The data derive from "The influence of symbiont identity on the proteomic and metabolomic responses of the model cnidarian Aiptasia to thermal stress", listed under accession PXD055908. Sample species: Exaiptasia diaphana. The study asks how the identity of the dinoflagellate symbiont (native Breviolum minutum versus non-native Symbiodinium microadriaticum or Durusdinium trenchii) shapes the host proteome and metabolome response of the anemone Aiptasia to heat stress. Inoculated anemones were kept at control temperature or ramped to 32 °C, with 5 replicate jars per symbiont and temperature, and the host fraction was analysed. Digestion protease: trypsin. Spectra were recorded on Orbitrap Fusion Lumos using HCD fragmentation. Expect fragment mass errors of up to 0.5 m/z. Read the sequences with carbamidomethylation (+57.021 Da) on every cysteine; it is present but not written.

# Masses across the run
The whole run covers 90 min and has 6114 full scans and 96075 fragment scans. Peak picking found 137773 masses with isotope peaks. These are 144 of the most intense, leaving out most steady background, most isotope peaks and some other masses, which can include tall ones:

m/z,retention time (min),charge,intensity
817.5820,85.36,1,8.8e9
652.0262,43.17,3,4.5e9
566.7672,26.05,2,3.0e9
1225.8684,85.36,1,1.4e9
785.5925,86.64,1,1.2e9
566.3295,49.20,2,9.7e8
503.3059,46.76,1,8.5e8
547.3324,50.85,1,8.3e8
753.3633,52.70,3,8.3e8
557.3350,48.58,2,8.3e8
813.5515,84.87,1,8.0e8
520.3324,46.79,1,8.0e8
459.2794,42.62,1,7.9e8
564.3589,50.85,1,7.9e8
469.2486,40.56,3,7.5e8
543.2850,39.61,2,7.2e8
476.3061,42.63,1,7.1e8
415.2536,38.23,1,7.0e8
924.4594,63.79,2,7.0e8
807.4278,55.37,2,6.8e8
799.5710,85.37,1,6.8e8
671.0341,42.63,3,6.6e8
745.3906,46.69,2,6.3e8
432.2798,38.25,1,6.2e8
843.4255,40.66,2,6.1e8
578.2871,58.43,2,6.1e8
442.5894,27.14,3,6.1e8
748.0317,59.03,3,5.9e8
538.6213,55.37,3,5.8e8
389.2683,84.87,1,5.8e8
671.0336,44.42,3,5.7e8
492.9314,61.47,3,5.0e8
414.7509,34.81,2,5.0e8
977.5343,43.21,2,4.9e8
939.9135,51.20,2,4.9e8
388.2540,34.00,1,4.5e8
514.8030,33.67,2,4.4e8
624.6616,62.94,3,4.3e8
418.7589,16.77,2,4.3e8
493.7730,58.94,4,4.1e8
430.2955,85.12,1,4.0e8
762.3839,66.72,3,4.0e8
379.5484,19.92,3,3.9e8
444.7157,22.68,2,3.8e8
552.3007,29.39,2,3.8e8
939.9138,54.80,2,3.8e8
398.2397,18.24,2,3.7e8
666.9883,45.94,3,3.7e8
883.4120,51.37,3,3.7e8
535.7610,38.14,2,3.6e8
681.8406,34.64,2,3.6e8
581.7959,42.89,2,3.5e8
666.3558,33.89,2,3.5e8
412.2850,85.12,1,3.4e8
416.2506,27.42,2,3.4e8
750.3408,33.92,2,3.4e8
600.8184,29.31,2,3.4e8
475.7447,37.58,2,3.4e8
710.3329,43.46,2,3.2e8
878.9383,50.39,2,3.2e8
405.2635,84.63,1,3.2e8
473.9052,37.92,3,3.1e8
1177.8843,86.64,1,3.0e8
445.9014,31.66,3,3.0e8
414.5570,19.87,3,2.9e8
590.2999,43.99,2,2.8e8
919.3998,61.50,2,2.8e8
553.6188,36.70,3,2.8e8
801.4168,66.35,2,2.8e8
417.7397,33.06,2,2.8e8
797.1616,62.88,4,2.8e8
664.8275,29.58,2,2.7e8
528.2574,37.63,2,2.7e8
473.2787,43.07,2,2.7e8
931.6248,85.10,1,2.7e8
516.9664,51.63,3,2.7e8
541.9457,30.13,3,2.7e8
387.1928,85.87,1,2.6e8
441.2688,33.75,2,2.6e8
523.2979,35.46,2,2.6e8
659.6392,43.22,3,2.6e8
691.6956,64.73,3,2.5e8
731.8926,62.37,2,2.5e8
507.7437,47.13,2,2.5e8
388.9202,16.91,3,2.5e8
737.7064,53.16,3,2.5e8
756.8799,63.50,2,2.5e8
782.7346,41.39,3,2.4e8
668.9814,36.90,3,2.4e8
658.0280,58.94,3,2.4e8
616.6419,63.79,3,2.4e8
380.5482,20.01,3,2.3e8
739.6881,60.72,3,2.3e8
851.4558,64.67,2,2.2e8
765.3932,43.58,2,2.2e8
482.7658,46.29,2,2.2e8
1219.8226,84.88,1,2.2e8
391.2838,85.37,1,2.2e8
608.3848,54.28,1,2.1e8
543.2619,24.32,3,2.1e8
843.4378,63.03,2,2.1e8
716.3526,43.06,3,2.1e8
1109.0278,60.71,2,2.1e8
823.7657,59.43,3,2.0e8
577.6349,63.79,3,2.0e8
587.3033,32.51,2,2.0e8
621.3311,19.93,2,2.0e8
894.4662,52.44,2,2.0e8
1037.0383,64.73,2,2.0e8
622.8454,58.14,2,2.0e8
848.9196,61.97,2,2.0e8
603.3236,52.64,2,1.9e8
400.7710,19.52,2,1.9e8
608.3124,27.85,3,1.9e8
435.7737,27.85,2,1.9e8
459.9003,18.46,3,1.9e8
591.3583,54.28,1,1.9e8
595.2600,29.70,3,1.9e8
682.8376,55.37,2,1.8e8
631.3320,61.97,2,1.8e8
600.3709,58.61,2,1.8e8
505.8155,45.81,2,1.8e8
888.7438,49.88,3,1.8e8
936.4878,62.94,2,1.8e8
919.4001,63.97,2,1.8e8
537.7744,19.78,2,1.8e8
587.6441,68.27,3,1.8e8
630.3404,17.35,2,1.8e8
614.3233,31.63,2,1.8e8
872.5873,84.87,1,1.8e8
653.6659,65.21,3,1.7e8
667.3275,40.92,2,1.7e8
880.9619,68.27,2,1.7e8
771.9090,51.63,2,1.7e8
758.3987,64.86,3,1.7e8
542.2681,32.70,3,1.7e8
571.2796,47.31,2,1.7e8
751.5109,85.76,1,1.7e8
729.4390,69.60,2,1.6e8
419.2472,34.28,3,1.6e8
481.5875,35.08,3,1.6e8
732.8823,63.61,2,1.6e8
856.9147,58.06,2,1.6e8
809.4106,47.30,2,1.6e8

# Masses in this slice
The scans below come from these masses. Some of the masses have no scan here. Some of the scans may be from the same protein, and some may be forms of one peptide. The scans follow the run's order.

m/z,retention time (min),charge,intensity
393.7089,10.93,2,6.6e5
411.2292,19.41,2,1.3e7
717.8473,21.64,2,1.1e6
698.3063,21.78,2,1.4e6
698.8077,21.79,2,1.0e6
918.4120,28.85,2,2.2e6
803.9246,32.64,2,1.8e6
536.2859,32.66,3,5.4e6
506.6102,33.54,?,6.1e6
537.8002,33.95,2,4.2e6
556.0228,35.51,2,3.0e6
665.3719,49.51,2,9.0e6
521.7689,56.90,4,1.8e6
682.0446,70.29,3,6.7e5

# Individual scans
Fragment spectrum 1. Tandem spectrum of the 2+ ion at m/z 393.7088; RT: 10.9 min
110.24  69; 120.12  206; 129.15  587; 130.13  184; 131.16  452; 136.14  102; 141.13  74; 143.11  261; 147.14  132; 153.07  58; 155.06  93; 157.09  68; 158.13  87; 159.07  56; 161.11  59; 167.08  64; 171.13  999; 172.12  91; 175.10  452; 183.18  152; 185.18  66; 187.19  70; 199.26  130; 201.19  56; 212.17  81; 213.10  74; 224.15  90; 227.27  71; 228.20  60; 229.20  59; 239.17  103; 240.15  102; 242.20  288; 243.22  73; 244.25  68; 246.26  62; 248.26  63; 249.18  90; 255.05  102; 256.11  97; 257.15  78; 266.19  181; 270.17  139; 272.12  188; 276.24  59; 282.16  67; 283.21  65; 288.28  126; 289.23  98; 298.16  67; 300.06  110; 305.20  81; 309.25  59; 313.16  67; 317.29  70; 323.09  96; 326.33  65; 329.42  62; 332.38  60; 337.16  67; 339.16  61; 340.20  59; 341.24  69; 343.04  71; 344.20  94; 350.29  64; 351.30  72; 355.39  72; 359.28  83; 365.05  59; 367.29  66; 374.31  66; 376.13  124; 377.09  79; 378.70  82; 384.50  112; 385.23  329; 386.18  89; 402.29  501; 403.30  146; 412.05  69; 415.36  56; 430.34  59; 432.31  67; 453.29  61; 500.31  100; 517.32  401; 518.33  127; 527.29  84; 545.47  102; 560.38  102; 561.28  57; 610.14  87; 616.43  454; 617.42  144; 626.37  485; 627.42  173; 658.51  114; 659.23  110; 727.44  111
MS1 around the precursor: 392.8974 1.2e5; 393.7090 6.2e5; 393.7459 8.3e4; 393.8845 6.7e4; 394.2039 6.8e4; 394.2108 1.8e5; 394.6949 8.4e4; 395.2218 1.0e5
Putative peptide: unassigned

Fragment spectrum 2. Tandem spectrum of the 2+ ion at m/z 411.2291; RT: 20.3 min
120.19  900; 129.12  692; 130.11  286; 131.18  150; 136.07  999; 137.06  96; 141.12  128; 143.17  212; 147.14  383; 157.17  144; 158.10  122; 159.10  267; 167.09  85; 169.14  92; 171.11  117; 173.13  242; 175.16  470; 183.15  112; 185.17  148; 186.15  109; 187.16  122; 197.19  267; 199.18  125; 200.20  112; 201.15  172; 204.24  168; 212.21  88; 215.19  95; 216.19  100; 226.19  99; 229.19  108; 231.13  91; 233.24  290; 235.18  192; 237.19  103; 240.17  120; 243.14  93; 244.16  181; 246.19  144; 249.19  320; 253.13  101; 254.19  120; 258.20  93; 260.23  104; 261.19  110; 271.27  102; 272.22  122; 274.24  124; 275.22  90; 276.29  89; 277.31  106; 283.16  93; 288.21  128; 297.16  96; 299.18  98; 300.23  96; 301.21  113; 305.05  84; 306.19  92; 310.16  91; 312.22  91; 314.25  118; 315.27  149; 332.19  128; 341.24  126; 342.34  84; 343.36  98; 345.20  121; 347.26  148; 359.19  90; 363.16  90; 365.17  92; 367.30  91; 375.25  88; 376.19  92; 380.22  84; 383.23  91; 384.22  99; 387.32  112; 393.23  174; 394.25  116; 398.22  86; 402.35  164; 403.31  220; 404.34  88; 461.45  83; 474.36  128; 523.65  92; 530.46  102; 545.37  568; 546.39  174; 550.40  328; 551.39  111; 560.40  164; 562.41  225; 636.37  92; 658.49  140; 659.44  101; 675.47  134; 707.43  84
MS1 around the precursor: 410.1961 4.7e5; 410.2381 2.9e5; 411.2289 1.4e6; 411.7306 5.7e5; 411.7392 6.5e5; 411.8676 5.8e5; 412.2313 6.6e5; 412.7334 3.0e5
Putative peptide: ASLFAQGK (confidence 0.95)
Source protein: 60S ribosomal protein L44 (A0A913YNQ9)
Peak labels: 120.19 is Imm-F, 129.12 is y1-H2O, 141.12 is b2-H2O, 147.14 is y1, 159.10 is b2, 204.24 is y2, 254.19 is b3-H2O, 272.22 is b3, 314.25 is y3-H2O, 332.19 is y3, 402.35 is p-H2O^2, 403.31 is y4, 550.40 is y5, 551.39 is y5 13C, 675.47 is b7

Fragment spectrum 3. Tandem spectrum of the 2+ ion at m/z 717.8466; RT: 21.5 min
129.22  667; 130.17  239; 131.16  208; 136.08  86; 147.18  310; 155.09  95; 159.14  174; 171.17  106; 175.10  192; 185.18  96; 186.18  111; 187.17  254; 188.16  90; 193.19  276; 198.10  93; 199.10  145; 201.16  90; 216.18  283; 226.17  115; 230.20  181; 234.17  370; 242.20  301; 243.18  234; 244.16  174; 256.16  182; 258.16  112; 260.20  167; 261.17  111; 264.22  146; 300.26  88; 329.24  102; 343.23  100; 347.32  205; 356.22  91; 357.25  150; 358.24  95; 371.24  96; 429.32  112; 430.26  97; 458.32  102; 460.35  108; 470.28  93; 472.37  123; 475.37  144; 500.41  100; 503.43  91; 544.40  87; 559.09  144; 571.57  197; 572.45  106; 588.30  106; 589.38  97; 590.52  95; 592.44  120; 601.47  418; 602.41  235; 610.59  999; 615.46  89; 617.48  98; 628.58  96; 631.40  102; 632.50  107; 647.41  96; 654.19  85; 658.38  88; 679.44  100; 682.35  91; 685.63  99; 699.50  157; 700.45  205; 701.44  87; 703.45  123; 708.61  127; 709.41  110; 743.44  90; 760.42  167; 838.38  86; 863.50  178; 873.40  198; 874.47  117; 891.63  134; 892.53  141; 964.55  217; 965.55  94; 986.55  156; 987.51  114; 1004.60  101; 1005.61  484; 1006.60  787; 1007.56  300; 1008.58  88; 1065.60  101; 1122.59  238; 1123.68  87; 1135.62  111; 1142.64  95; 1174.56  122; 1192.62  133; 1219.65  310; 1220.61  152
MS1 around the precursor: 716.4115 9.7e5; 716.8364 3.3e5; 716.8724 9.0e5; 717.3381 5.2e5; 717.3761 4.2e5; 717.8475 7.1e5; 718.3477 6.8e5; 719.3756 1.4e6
Putative peptide: TNPGTTCNEIISK (confidence 0.99)
Source protein: Uncharacterized protein (A0A913Y456)
Peak labels: 129.22 is y1-H2O, 147.18 is y1, 198.10 is b2-H2O, 199.10 is b2-NH3, 216.18 is b2, 234.17 is y2, 329.24 is y3-H2O, 347.32 is y3, 460.35 is y4, 589.38 is y5, 601.47 is y11-H2O^2, 610.59 is y11^2, 703.45 is y6, 863.50 is y7, 964.55 is y8, 965.55 is y8 13C, 1065.60 is y9, 1122.59 is y10, 1123.68 is y10 13C, 1219.65 is y11, 1220.61 is y11 13C

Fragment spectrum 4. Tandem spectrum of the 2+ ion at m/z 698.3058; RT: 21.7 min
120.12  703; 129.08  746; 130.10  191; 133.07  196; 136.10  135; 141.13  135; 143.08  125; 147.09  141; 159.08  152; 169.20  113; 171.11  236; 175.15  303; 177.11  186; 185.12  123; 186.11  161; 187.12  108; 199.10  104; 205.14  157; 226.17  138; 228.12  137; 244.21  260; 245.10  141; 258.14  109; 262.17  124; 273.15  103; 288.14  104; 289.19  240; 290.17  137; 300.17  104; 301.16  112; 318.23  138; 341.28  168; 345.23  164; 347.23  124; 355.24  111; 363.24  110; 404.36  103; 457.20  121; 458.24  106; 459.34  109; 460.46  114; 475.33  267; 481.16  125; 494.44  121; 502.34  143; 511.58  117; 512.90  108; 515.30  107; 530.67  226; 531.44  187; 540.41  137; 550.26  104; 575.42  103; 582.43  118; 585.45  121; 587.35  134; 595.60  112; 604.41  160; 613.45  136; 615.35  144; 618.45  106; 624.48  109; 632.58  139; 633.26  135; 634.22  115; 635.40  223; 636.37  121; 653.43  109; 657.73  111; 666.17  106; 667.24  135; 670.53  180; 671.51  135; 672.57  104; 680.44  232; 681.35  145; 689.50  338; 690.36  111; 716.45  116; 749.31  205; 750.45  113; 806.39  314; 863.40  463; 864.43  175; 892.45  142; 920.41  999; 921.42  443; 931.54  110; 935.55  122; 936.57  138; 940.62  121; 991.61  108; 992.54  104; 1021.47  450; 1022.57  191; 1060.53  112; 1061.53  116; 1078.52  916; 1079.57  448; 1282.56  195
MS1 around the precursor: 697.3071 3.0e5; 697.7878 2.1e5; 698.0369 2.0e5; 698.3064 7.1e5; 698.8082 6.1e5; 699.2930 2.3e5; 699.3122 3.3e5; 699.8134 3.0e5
Putative peptide: IGFGTGGGNCGENR (confidence 0.99)
Source protein: Uncharacterized protein (A0A913Y456)
Peak labels: 120.12 is Imm-F, 143.08 is a2, 171.11 is b2, 175.15 is y1, 289.19 is y2, 300.17 is b3-H2O, 318.23 is b3, 347.23 is a4, 475.33 is y4, 515.30 is b6-H2O, 613.45 is y12^2, 635.40 is y5, 636.37 is y5 13C, 689.50 is p-H2O^2, 749.31 is y6, 750.45 is y6 13C, 806.39 is y7, 863.40 is y8, 864.43 is y8 13C, 920.41 is y9, 1021.47 is y10, 1022.57 is y10 13C, 1078.52 is y11, 1079.57 is y11 13C, 1282.56 is y13

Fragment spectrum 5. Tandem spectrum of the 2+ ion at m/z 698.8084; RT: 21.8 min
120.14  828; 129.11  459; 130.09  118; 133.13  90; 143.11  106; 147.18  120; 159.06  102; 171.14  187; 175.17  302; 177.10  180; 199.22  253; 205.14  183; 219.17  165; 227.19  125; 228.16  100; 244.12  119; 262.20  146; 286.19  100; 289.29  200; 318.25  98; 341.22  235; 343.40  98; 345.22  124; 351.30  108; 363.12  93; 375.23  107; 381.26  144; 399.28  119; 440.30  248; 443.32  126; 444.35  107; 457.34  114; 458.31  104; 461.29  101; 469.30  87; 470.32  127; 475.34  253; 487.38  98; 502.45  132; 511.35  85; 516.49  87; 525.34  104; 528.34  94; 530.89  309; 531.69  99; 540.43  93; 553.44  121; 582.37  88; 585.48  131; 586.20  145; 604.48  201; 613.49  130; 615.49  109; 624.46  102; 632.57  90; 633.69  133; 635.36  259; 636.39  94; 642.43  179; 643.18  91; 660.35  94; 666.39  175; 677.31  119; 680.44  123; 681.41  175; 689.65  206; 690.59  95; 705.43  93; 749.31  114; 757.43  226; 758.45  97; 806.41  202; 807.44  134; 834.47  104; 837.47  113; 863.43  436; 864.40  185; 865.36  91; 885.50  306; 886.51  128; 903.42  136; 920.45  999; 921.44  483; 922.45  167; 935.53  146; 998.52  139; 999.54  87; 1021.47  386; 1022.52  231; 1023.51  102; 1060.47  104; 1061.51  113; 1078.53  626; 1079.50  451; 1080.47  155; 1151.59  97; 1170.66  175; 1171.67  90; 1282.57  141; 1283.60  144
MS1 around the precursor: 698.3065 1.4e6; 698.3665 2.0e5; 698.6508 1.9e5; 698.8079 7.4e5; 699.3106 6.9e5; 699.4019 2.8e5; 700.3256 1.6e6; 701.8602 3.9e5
Putative peptide: IGFGTGGGNCGENR picked at isotope +1 (confidence 0.99)
Source protein: Uncharacterized protein (A0A913Y456)
Peak labels: 120.14 is Imm-F, 143.11 is a2, 171.14 is b2, 175.17 is y1, 289.29 is y2, 318.25 is b3, 375.23 is b4, 457.34 is y4-H2O, 475.34 is y4, 511.35 is y10^2, 530.89 is y11-H2O^2, 613.49 is y12^2, 635.36 is y5, 636.39 is y5 13C, 689.65 is p-H2O^2, 749.31 is y6, 806.41 is y7, 807.44 is y7 13C, 863.43 is y8, 864.40 is y8 13C, 903.42 is b10-H2O or y9-NH3, 920.45 is y9, 1021.47 is y10, 1022.52 is y10 13C, 1060.47 is y11-H2O, 1061.51 is y11-NH3, 1078.53 is y11, 1079.50 is y11 13C, 1282.57 is y13

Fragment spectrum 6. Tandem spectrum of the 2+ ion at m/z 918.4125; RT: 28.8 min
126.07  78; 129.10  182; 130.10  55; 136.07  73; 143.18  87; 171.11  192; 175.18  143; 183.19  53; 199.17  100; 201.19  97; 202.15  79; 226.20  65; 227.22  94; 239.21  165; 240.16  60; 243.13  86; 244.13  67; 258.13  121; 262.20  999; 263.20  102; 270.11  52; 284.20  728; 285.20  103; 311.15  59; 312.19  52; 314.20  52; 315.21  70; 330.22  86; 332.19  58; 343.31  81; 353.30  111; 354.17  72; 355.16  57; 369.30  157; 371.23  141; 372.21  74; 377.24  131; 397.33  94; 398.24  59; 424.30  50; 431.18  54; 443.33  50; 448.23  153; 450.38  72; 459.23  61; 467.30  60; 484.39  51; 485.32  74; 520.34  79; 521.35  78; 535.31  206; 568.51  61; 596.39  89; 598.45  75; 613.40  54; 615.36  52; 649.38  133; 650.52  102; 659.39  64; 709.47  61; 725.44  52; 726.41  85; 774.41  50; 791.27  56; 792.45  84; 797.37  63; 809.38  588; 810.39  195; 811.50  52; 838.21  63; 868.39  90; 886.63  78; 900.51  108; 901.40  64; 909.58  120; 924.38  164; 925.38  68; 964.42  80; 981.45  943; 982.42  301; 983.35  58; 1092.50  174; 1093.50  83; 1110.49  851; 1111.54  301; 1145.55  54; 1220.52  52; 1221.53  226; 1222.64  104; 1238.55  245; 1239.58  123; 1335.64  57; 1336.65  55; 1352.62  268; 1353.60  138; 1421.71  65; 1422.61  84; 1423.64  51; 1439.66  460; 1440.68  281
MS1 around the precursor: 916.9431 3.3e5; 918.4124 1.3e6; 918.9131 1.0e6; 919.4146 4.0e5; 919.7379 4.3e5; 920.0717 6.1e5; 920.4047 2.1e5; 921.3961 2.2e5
Putative peptide: IGIISNQEGDCNSADSR (confidence 0.99)
Source protein: Uncharacterized protein (A0A913Y456)
Peak labels: 143.18 is a2, 171.11 is b2, 175.18 is y1, 262.20 is y2, 284.20 is b3, 369.30 is a4, 377.24 is y3, 397.33 is b4, 431.18 is y4-NH3, 448.23 is y4, 467.30 is b5-NH3, 484.39 is b5, 535.31 is y5, 598.45 is b6, 649.38 is y6, 709.47 is b7-NH3, 726.41 is b7, 791.27 is y7-H2O, 809.38 is y7, 810.39 is y7 13C, 909.58 is p-H2O^2, 924.38 is y8, 925.38 is y8 13C, 964.42 is y9-NH3, 981.45 is y9, 982.42 is y9 13C, 1092.50 is y10-H2O, 1093.50 is y10-H2O 13C, 1110.49 is y10, 1111.54 is y10 13C, 1220.52 is y11-H2O, 1221.53 is y11-NH3, 1222.64 is y11-NH3 13C, 1238.55 is y11, 1239.58 is y11 13C, 1335.64 is y12-NH3, 1336.65 is y12-NH3 13C, 1352.62 is y12, 1353.60 is y12 13C, 1422.61 is y13-NH3, 1423.64 is y13-NH3 13C, 1439.66 is y13, 1440.68 is y13 13C

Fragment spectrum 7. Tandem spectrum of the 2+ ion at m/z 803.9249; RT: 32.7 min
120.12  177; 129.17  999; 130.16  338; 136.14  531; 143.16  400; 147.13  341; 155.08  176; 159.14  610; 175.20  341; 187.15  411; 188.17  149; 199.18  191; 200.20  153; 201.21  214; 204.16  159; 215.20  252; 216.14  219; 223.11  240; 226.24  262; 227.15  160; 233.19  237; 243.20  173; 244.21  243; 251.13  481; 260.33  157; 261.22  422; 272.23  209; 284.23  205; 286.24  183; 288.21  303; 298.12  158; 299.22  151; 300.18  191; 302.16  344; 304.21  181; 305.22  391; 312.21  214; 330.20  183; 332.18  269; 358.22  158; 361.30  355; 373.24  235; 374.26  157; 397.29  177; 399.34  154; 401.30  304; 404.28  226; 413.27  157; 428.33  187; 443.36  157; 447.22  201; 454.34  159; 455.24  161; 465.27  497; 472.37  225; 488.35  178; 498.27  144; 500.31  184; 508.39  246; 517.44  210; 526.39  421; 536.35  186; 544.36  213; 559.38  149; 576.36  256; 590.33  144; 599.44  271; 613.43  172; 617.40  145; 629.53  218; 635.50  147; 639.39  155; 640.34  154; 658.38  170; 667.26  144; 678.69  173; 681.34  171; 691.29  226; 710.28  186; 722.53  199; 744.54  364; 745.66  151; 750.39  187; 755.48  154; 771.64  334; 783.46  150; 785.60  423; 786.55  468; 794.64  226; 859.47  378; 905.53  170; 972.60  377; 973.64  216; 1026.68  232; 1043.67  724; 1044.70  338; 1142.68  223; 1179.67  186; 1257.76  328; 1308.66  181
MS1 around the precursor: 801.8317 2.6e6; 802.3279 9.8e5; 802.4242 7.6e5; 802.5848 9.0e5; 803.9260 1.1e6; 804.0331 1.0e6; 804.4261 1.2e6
Putative peptide: YSVDVALDKQNINK (confidence 0.99)
Source protein: 60S ribosomal protein L27 (A0A913XF55)
Peak labels: 129.17 is y1-H2O, 147.13 is y1, 223.11 is a2, 233.19 is b2-H2O, 243.20 is y2-H2O, 244.21 is y2-NH3, 251.13 is b2, 261.22 is y2, 332.18 is b3-H2O, 374.26 is y3, 447.22 is b4-H2O, 465.27 is b4, 488.35 is y4, 536.35 is a5, 617.40 is b6-H2O, 629.53 is y11^2, 635.50 is b6, 744.54 is y6, 745.66 is y6 13C, 859.47 is y7, 972.60 is y8, 973.64 is y8 13C, 1043.67 is y9, 1044.70 is y9 13C, 1142.68 is y10, 1257.76 is y11

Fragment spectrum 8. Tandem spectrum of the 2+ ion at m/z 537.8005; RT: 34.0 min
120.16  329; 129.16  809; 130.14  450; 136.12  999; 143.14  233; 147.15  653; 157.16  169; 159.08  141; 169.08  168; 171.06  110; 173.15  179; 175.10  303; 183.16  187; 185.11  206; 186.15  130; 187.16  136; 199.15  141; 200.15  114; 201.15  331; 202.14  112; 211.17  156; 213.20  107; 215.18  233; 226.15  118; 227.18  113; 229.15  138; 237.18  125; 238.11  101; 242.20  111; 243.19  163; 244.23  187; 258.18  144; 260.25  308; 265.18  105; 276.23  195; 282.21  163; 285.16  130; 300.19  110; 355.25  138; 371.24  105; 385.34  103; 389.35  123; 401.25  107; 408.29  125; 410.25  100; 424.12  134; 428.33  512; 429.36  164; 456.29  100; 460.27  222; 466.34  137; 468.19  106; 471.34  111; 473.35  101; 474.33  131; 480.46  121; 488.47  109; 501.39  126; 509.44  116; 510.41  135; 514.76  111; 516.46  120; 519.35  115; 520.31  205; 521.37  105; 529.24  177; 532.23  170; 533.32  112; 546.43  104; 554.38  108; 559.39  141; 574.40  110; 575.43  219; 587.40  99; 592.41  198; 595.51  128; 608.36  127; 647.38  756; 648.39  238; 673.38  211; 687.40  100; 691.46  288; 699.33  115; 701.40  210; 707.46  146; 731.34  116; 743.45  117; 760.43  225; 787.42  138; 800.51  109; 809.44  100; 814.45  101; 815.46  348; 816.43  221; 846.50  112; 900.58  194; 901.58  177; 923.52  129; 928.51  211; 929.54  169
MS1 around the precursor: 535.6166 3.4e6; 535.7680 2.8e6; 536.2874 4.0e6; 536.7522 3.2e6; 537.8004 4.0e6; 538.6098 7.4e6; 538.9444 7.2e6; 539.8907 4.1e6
Putative peptide: DIFRDPALK (confidence 0.95)
Source protein: 60S ribosomal protein L27 (A0A913XF55)
Peak labels: 120.16 is Imm-F, 129.16 is y1-H2O, 147.15 is y1, 201.15 is a2, 211.17 is b2-H2O, 229.15 is b2, 242.20 is y2-H2O, 243.19 is y2-NH3, 260.25 is y2, 428.33 is y4, 429.36 is y4 13C, 532.23 is b4, 647.38 is b5, 648.39 is b5 13C, 815.46 is b7, 816.43 is b7 13C, 846.50 is y7, 928.51 is b8

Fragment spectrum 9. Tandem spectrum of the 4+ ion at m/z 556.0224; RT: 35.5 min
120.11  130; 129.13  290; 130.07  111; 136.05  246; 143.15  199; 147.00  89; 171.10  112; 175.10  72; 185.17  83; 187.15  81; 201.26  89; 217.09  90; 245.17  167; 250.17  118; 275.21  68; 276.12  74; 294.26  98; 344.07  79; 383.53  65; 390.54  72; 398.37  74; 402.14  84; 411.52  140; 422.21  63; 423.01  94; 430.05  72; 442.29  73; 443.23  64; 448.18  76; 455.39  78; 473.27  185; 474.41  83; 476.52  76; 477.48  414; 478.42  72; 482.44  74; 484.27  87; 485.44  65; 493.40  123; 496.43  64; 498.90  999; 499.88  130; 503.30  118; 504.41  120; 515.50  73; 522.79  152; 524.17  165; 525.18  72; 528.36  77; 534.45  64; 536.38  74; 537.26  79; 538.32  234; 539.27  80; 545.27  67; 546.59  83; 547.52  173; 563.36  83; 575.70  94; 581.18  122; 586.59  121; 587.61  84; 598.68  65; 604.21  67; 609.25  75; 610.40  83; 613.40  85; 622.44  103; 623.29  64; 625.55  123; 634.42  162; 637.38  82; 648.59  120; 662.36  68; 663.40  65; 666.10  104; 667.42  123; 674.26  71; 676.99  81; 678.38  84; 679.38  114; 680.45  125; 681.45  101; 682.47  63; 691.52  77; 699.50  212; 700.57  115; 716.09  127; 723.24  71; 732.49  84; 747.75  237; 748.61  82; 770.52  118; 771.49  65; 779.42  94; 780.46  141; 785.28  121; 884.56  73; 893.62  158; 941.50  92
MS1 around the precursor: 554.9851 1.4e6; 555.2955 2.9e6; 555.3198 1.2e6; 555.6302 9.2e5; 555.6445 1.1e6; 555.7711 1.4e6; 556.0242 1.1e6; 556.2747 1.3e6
Putative peptide: NYDDGSTDKPYGHALIAGVAR picked at isotope +1 (confidence 0.99)
Source protein: 60S ribosomal protein L27 (A0A913XF55)
Peak labels: 136.05 is Imm-Y, 175.10 is y1, 250.17 is a2, 402.14 is y4, 473.27 is y5, 498.90 is b9^2, 547.52 is b10^2, 676.99 is y13^2, 699.50 is y7, 700.57 is y7 13C, 770.52 is y8, 771.49 is y8 13C, 785.28 is y15^2

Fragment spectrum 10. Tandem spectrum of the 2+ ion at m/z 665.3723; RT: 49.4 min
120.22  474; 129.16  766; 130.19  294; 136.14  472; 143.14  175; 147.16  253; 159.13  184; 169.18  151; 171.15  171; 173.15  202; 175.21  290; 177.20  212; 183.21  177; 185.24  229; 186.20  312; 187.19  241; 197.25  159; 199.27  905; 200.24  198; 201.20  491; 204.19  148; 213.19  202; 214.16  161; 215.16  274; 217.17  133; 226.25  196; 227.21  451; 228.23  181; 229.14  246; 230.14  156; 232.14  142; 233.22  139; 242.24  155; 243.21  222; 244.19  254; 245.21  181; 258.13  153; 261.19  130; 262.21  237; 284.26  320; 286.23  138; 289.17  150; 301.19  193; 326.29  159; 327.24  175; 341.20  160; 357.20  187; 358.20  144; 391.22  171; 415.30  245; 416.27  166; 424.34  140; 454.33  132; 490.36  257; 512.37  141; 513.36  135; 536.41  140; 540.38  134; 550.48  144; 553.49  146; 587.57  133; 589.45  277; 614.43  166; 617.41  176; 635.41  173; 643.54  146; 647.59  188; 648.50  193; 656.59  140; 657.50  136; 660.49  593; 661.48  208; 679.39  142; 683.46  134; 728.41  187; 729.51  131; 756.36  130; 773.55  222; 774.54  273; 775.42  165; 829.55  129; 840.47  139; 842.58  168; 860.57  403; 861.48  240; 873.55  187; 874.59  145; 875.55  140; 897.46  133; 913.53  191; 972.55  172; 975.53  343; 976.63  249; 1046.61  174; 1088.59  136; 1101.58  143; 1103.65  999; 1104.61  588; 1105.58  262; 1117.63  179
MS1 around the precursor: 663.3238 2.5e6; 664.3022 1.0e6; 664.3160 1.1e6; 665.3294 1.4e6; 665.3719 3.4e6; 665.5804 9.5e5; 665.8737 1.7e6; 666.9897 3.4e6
Putative peptide: LLGADSIAVVESR (confidence 0.99)
Source protein: Mitogen-activated protein kinase kinase kinase kinase (A0A913WRL8)
Peak labels: 175.21 is y1, 199.27 is a2, 227.21 is b2, 244.19 is y2-H2O, 262.21 is y2, 284.26 is b3, 391.22 is y3, 490.36 is y4, 589.45 is y5, 656.59 is p-H2O^2, 660.49 is y6, 661.48 is y6 13C, 773.55 is y7, 840.47 is b9, 842.58 is y8-H2O, 860.57 is y8, 861.48 is y8 13C, 975.53 is y9, 976.63 is y9 13C, 1046.61 is y10, 1103.65 is y11, 1104.61 is y11 13C

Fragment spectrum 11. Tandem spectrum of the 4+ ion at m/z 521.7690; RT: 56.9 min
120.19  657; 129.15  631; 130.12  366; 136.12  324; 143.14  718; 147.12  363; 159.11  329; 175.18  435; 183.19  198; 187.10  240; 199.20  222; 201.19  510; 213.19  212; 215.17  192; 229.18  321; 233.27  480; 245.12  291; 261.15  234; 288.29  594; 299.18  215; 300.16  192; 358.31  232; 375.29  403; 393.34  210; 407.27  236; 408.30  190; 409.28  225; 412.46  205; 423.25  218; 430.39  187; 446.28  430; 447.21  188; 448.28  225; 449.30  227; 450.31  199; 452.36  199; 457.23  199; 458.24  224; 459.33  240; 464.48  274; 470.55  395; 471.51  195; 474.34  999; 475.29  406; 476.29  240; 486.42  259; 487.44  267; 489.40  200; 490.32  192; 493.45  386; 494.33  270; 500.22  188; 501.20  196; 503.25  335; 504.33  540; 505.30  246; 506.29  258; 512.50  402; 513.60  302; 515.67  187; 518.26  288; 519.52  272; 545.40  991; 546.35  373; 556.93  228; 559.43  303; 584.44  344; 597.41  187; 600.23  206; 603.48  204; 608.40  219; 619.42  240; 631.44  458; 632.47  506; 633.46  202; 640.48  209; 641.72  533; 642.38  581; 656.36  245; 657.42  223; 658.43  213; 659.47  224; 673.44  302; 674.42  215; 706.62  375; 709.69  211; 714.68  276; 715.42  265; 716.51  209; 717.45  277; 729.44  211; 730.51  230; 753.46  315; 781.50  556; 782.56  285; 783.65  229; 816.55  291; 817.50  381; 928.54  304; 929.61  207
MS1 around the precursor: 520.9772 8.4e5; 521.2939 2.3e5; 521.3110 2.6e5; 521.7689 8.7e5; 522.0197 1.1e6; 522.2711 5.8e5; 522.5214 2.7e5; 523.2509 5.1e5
Putative peptide: unidentified

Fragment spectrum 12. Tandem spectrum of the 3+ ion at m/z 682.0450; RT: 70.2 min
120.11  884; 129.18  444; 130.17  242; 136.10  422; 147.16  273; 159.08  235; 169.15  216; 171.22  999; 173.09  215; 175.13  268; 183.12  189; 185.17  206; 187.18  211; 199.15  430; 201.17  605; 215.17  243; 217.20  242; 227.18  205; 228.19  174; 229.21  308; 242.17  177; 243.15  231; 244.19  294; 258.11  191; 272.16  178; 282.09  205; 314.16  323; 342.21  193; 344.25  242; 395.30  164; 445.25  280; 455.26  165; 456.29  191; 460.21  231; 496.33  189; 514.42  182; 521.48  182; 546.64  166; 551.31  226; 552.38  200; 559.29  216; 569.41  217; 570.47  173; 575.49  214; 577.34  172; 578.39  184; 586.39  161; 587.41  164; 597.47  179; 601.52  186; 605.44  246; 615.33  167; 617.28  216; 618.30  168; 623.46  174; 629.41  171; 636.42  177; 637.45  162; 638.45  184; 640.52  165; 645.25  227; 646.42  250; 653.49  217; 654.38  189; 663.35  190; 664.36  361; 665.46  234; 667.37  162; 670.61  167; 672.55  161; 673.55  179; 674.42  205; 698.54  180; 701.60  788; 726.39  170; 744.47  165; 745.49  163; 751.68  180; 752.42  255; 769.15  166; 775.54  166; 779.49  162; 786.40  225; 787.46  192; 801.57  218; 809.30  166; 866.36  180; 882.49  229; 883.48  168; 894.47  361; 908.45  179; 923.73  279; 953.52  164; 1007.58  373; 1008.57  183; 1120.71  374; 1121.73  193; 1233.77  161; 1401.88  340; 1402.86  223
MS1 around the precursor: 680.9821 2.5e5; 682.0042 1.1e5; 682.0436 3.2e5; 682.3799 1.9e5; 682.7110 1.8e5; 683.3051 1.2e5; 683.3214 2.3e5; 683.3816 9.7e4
Putative peptide: VVDLDTPALLIDLDKFEK (confidence 0.99)
Source protein: Alanine racemase N-terminal domain-containing protein (A0A913WXM5)
Peak labels: 120.11 is Imm-F, 129.18 is y1-H2O, 147.16 is y1, 171.22 is a2, 199.15 is b2, 314.16 is b3, 551.31 is y4, 615.33 is a6, 701.60 is y12^2, 752.42 is y13^2, 779.49 is y6, 894.47 is y7, 923.73 is y16^2, 1007.58 is y8, 1008.57 is y8 13C, 1120.71 is y9, 1121.73 is y9 13C, 1233.77 is y10, 1401.88 is y12, 1402.86 is y12 13C

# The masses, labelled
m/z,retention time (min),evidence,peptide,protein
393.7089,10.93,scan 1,unassigned,-
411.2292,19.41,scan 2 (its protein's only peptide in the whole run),ASLFAQGK,60S ribosomal protein L44 (A0A913YNQ9) (rests on one peptide)
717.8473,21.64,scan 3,TNPGTTCNEIISK,Uncharacterized protein (A0A913Y456)
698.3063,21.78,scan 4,IGFGTGGGNCGENR,Uncharacterized protein (A0A913Y456)
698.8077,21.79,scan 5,IGFGTGGGNCGENR picked at isotope +1,Uncharacterized protein (A0A913Y456)
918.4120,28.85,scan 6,IGIISNQEGDCNSADSR,Uncharacterized protein (A0A913Y456)
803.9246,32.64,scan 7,YSVDVALDKQNINK,60S ribosomal protein L27 (A0A913XF55)
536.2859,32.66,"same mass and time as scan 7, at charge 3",YSVDVALDKQNINK,60S ribosomal protein L27 (A0A913XF55)
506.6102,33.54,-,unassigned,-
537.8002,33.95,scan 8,DIFRDPALK,60S ribosomal protein L27 (A0A913XF55)
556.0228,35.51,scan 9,NYDDGSTDKPYGHALIAGVAR picked at isotope +1,60S ribosomal protein L27 (A0A913XF55)
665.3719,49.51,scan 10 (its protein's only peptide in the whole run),LLGADSIAVVESR,Mitogen-activated protein kinase kinase kinase kinase (A0A913WRL8) (rests on one peptide)
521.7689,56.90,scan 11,unassigned,-
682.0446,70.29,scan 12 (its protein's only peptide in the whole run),VVDLDTPALLIDLDKFEK,Alanine racemase N-terminal domain-containing protein (A0A913WXM5) (rests on one peptide)

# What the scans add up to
- Scans 3, 4, 5 and 6: 3 peptides of Uncharacterized protein (A0A913Y456). These scans cover residues 123-135 and 295-325 of its 353 residues.
- Scans 7, 8 and 9: 3 peptides of 60S ribosomal protein L27 (A0A913XF55). These scans cover residues 28-48 and 85-107 of its 136 residues.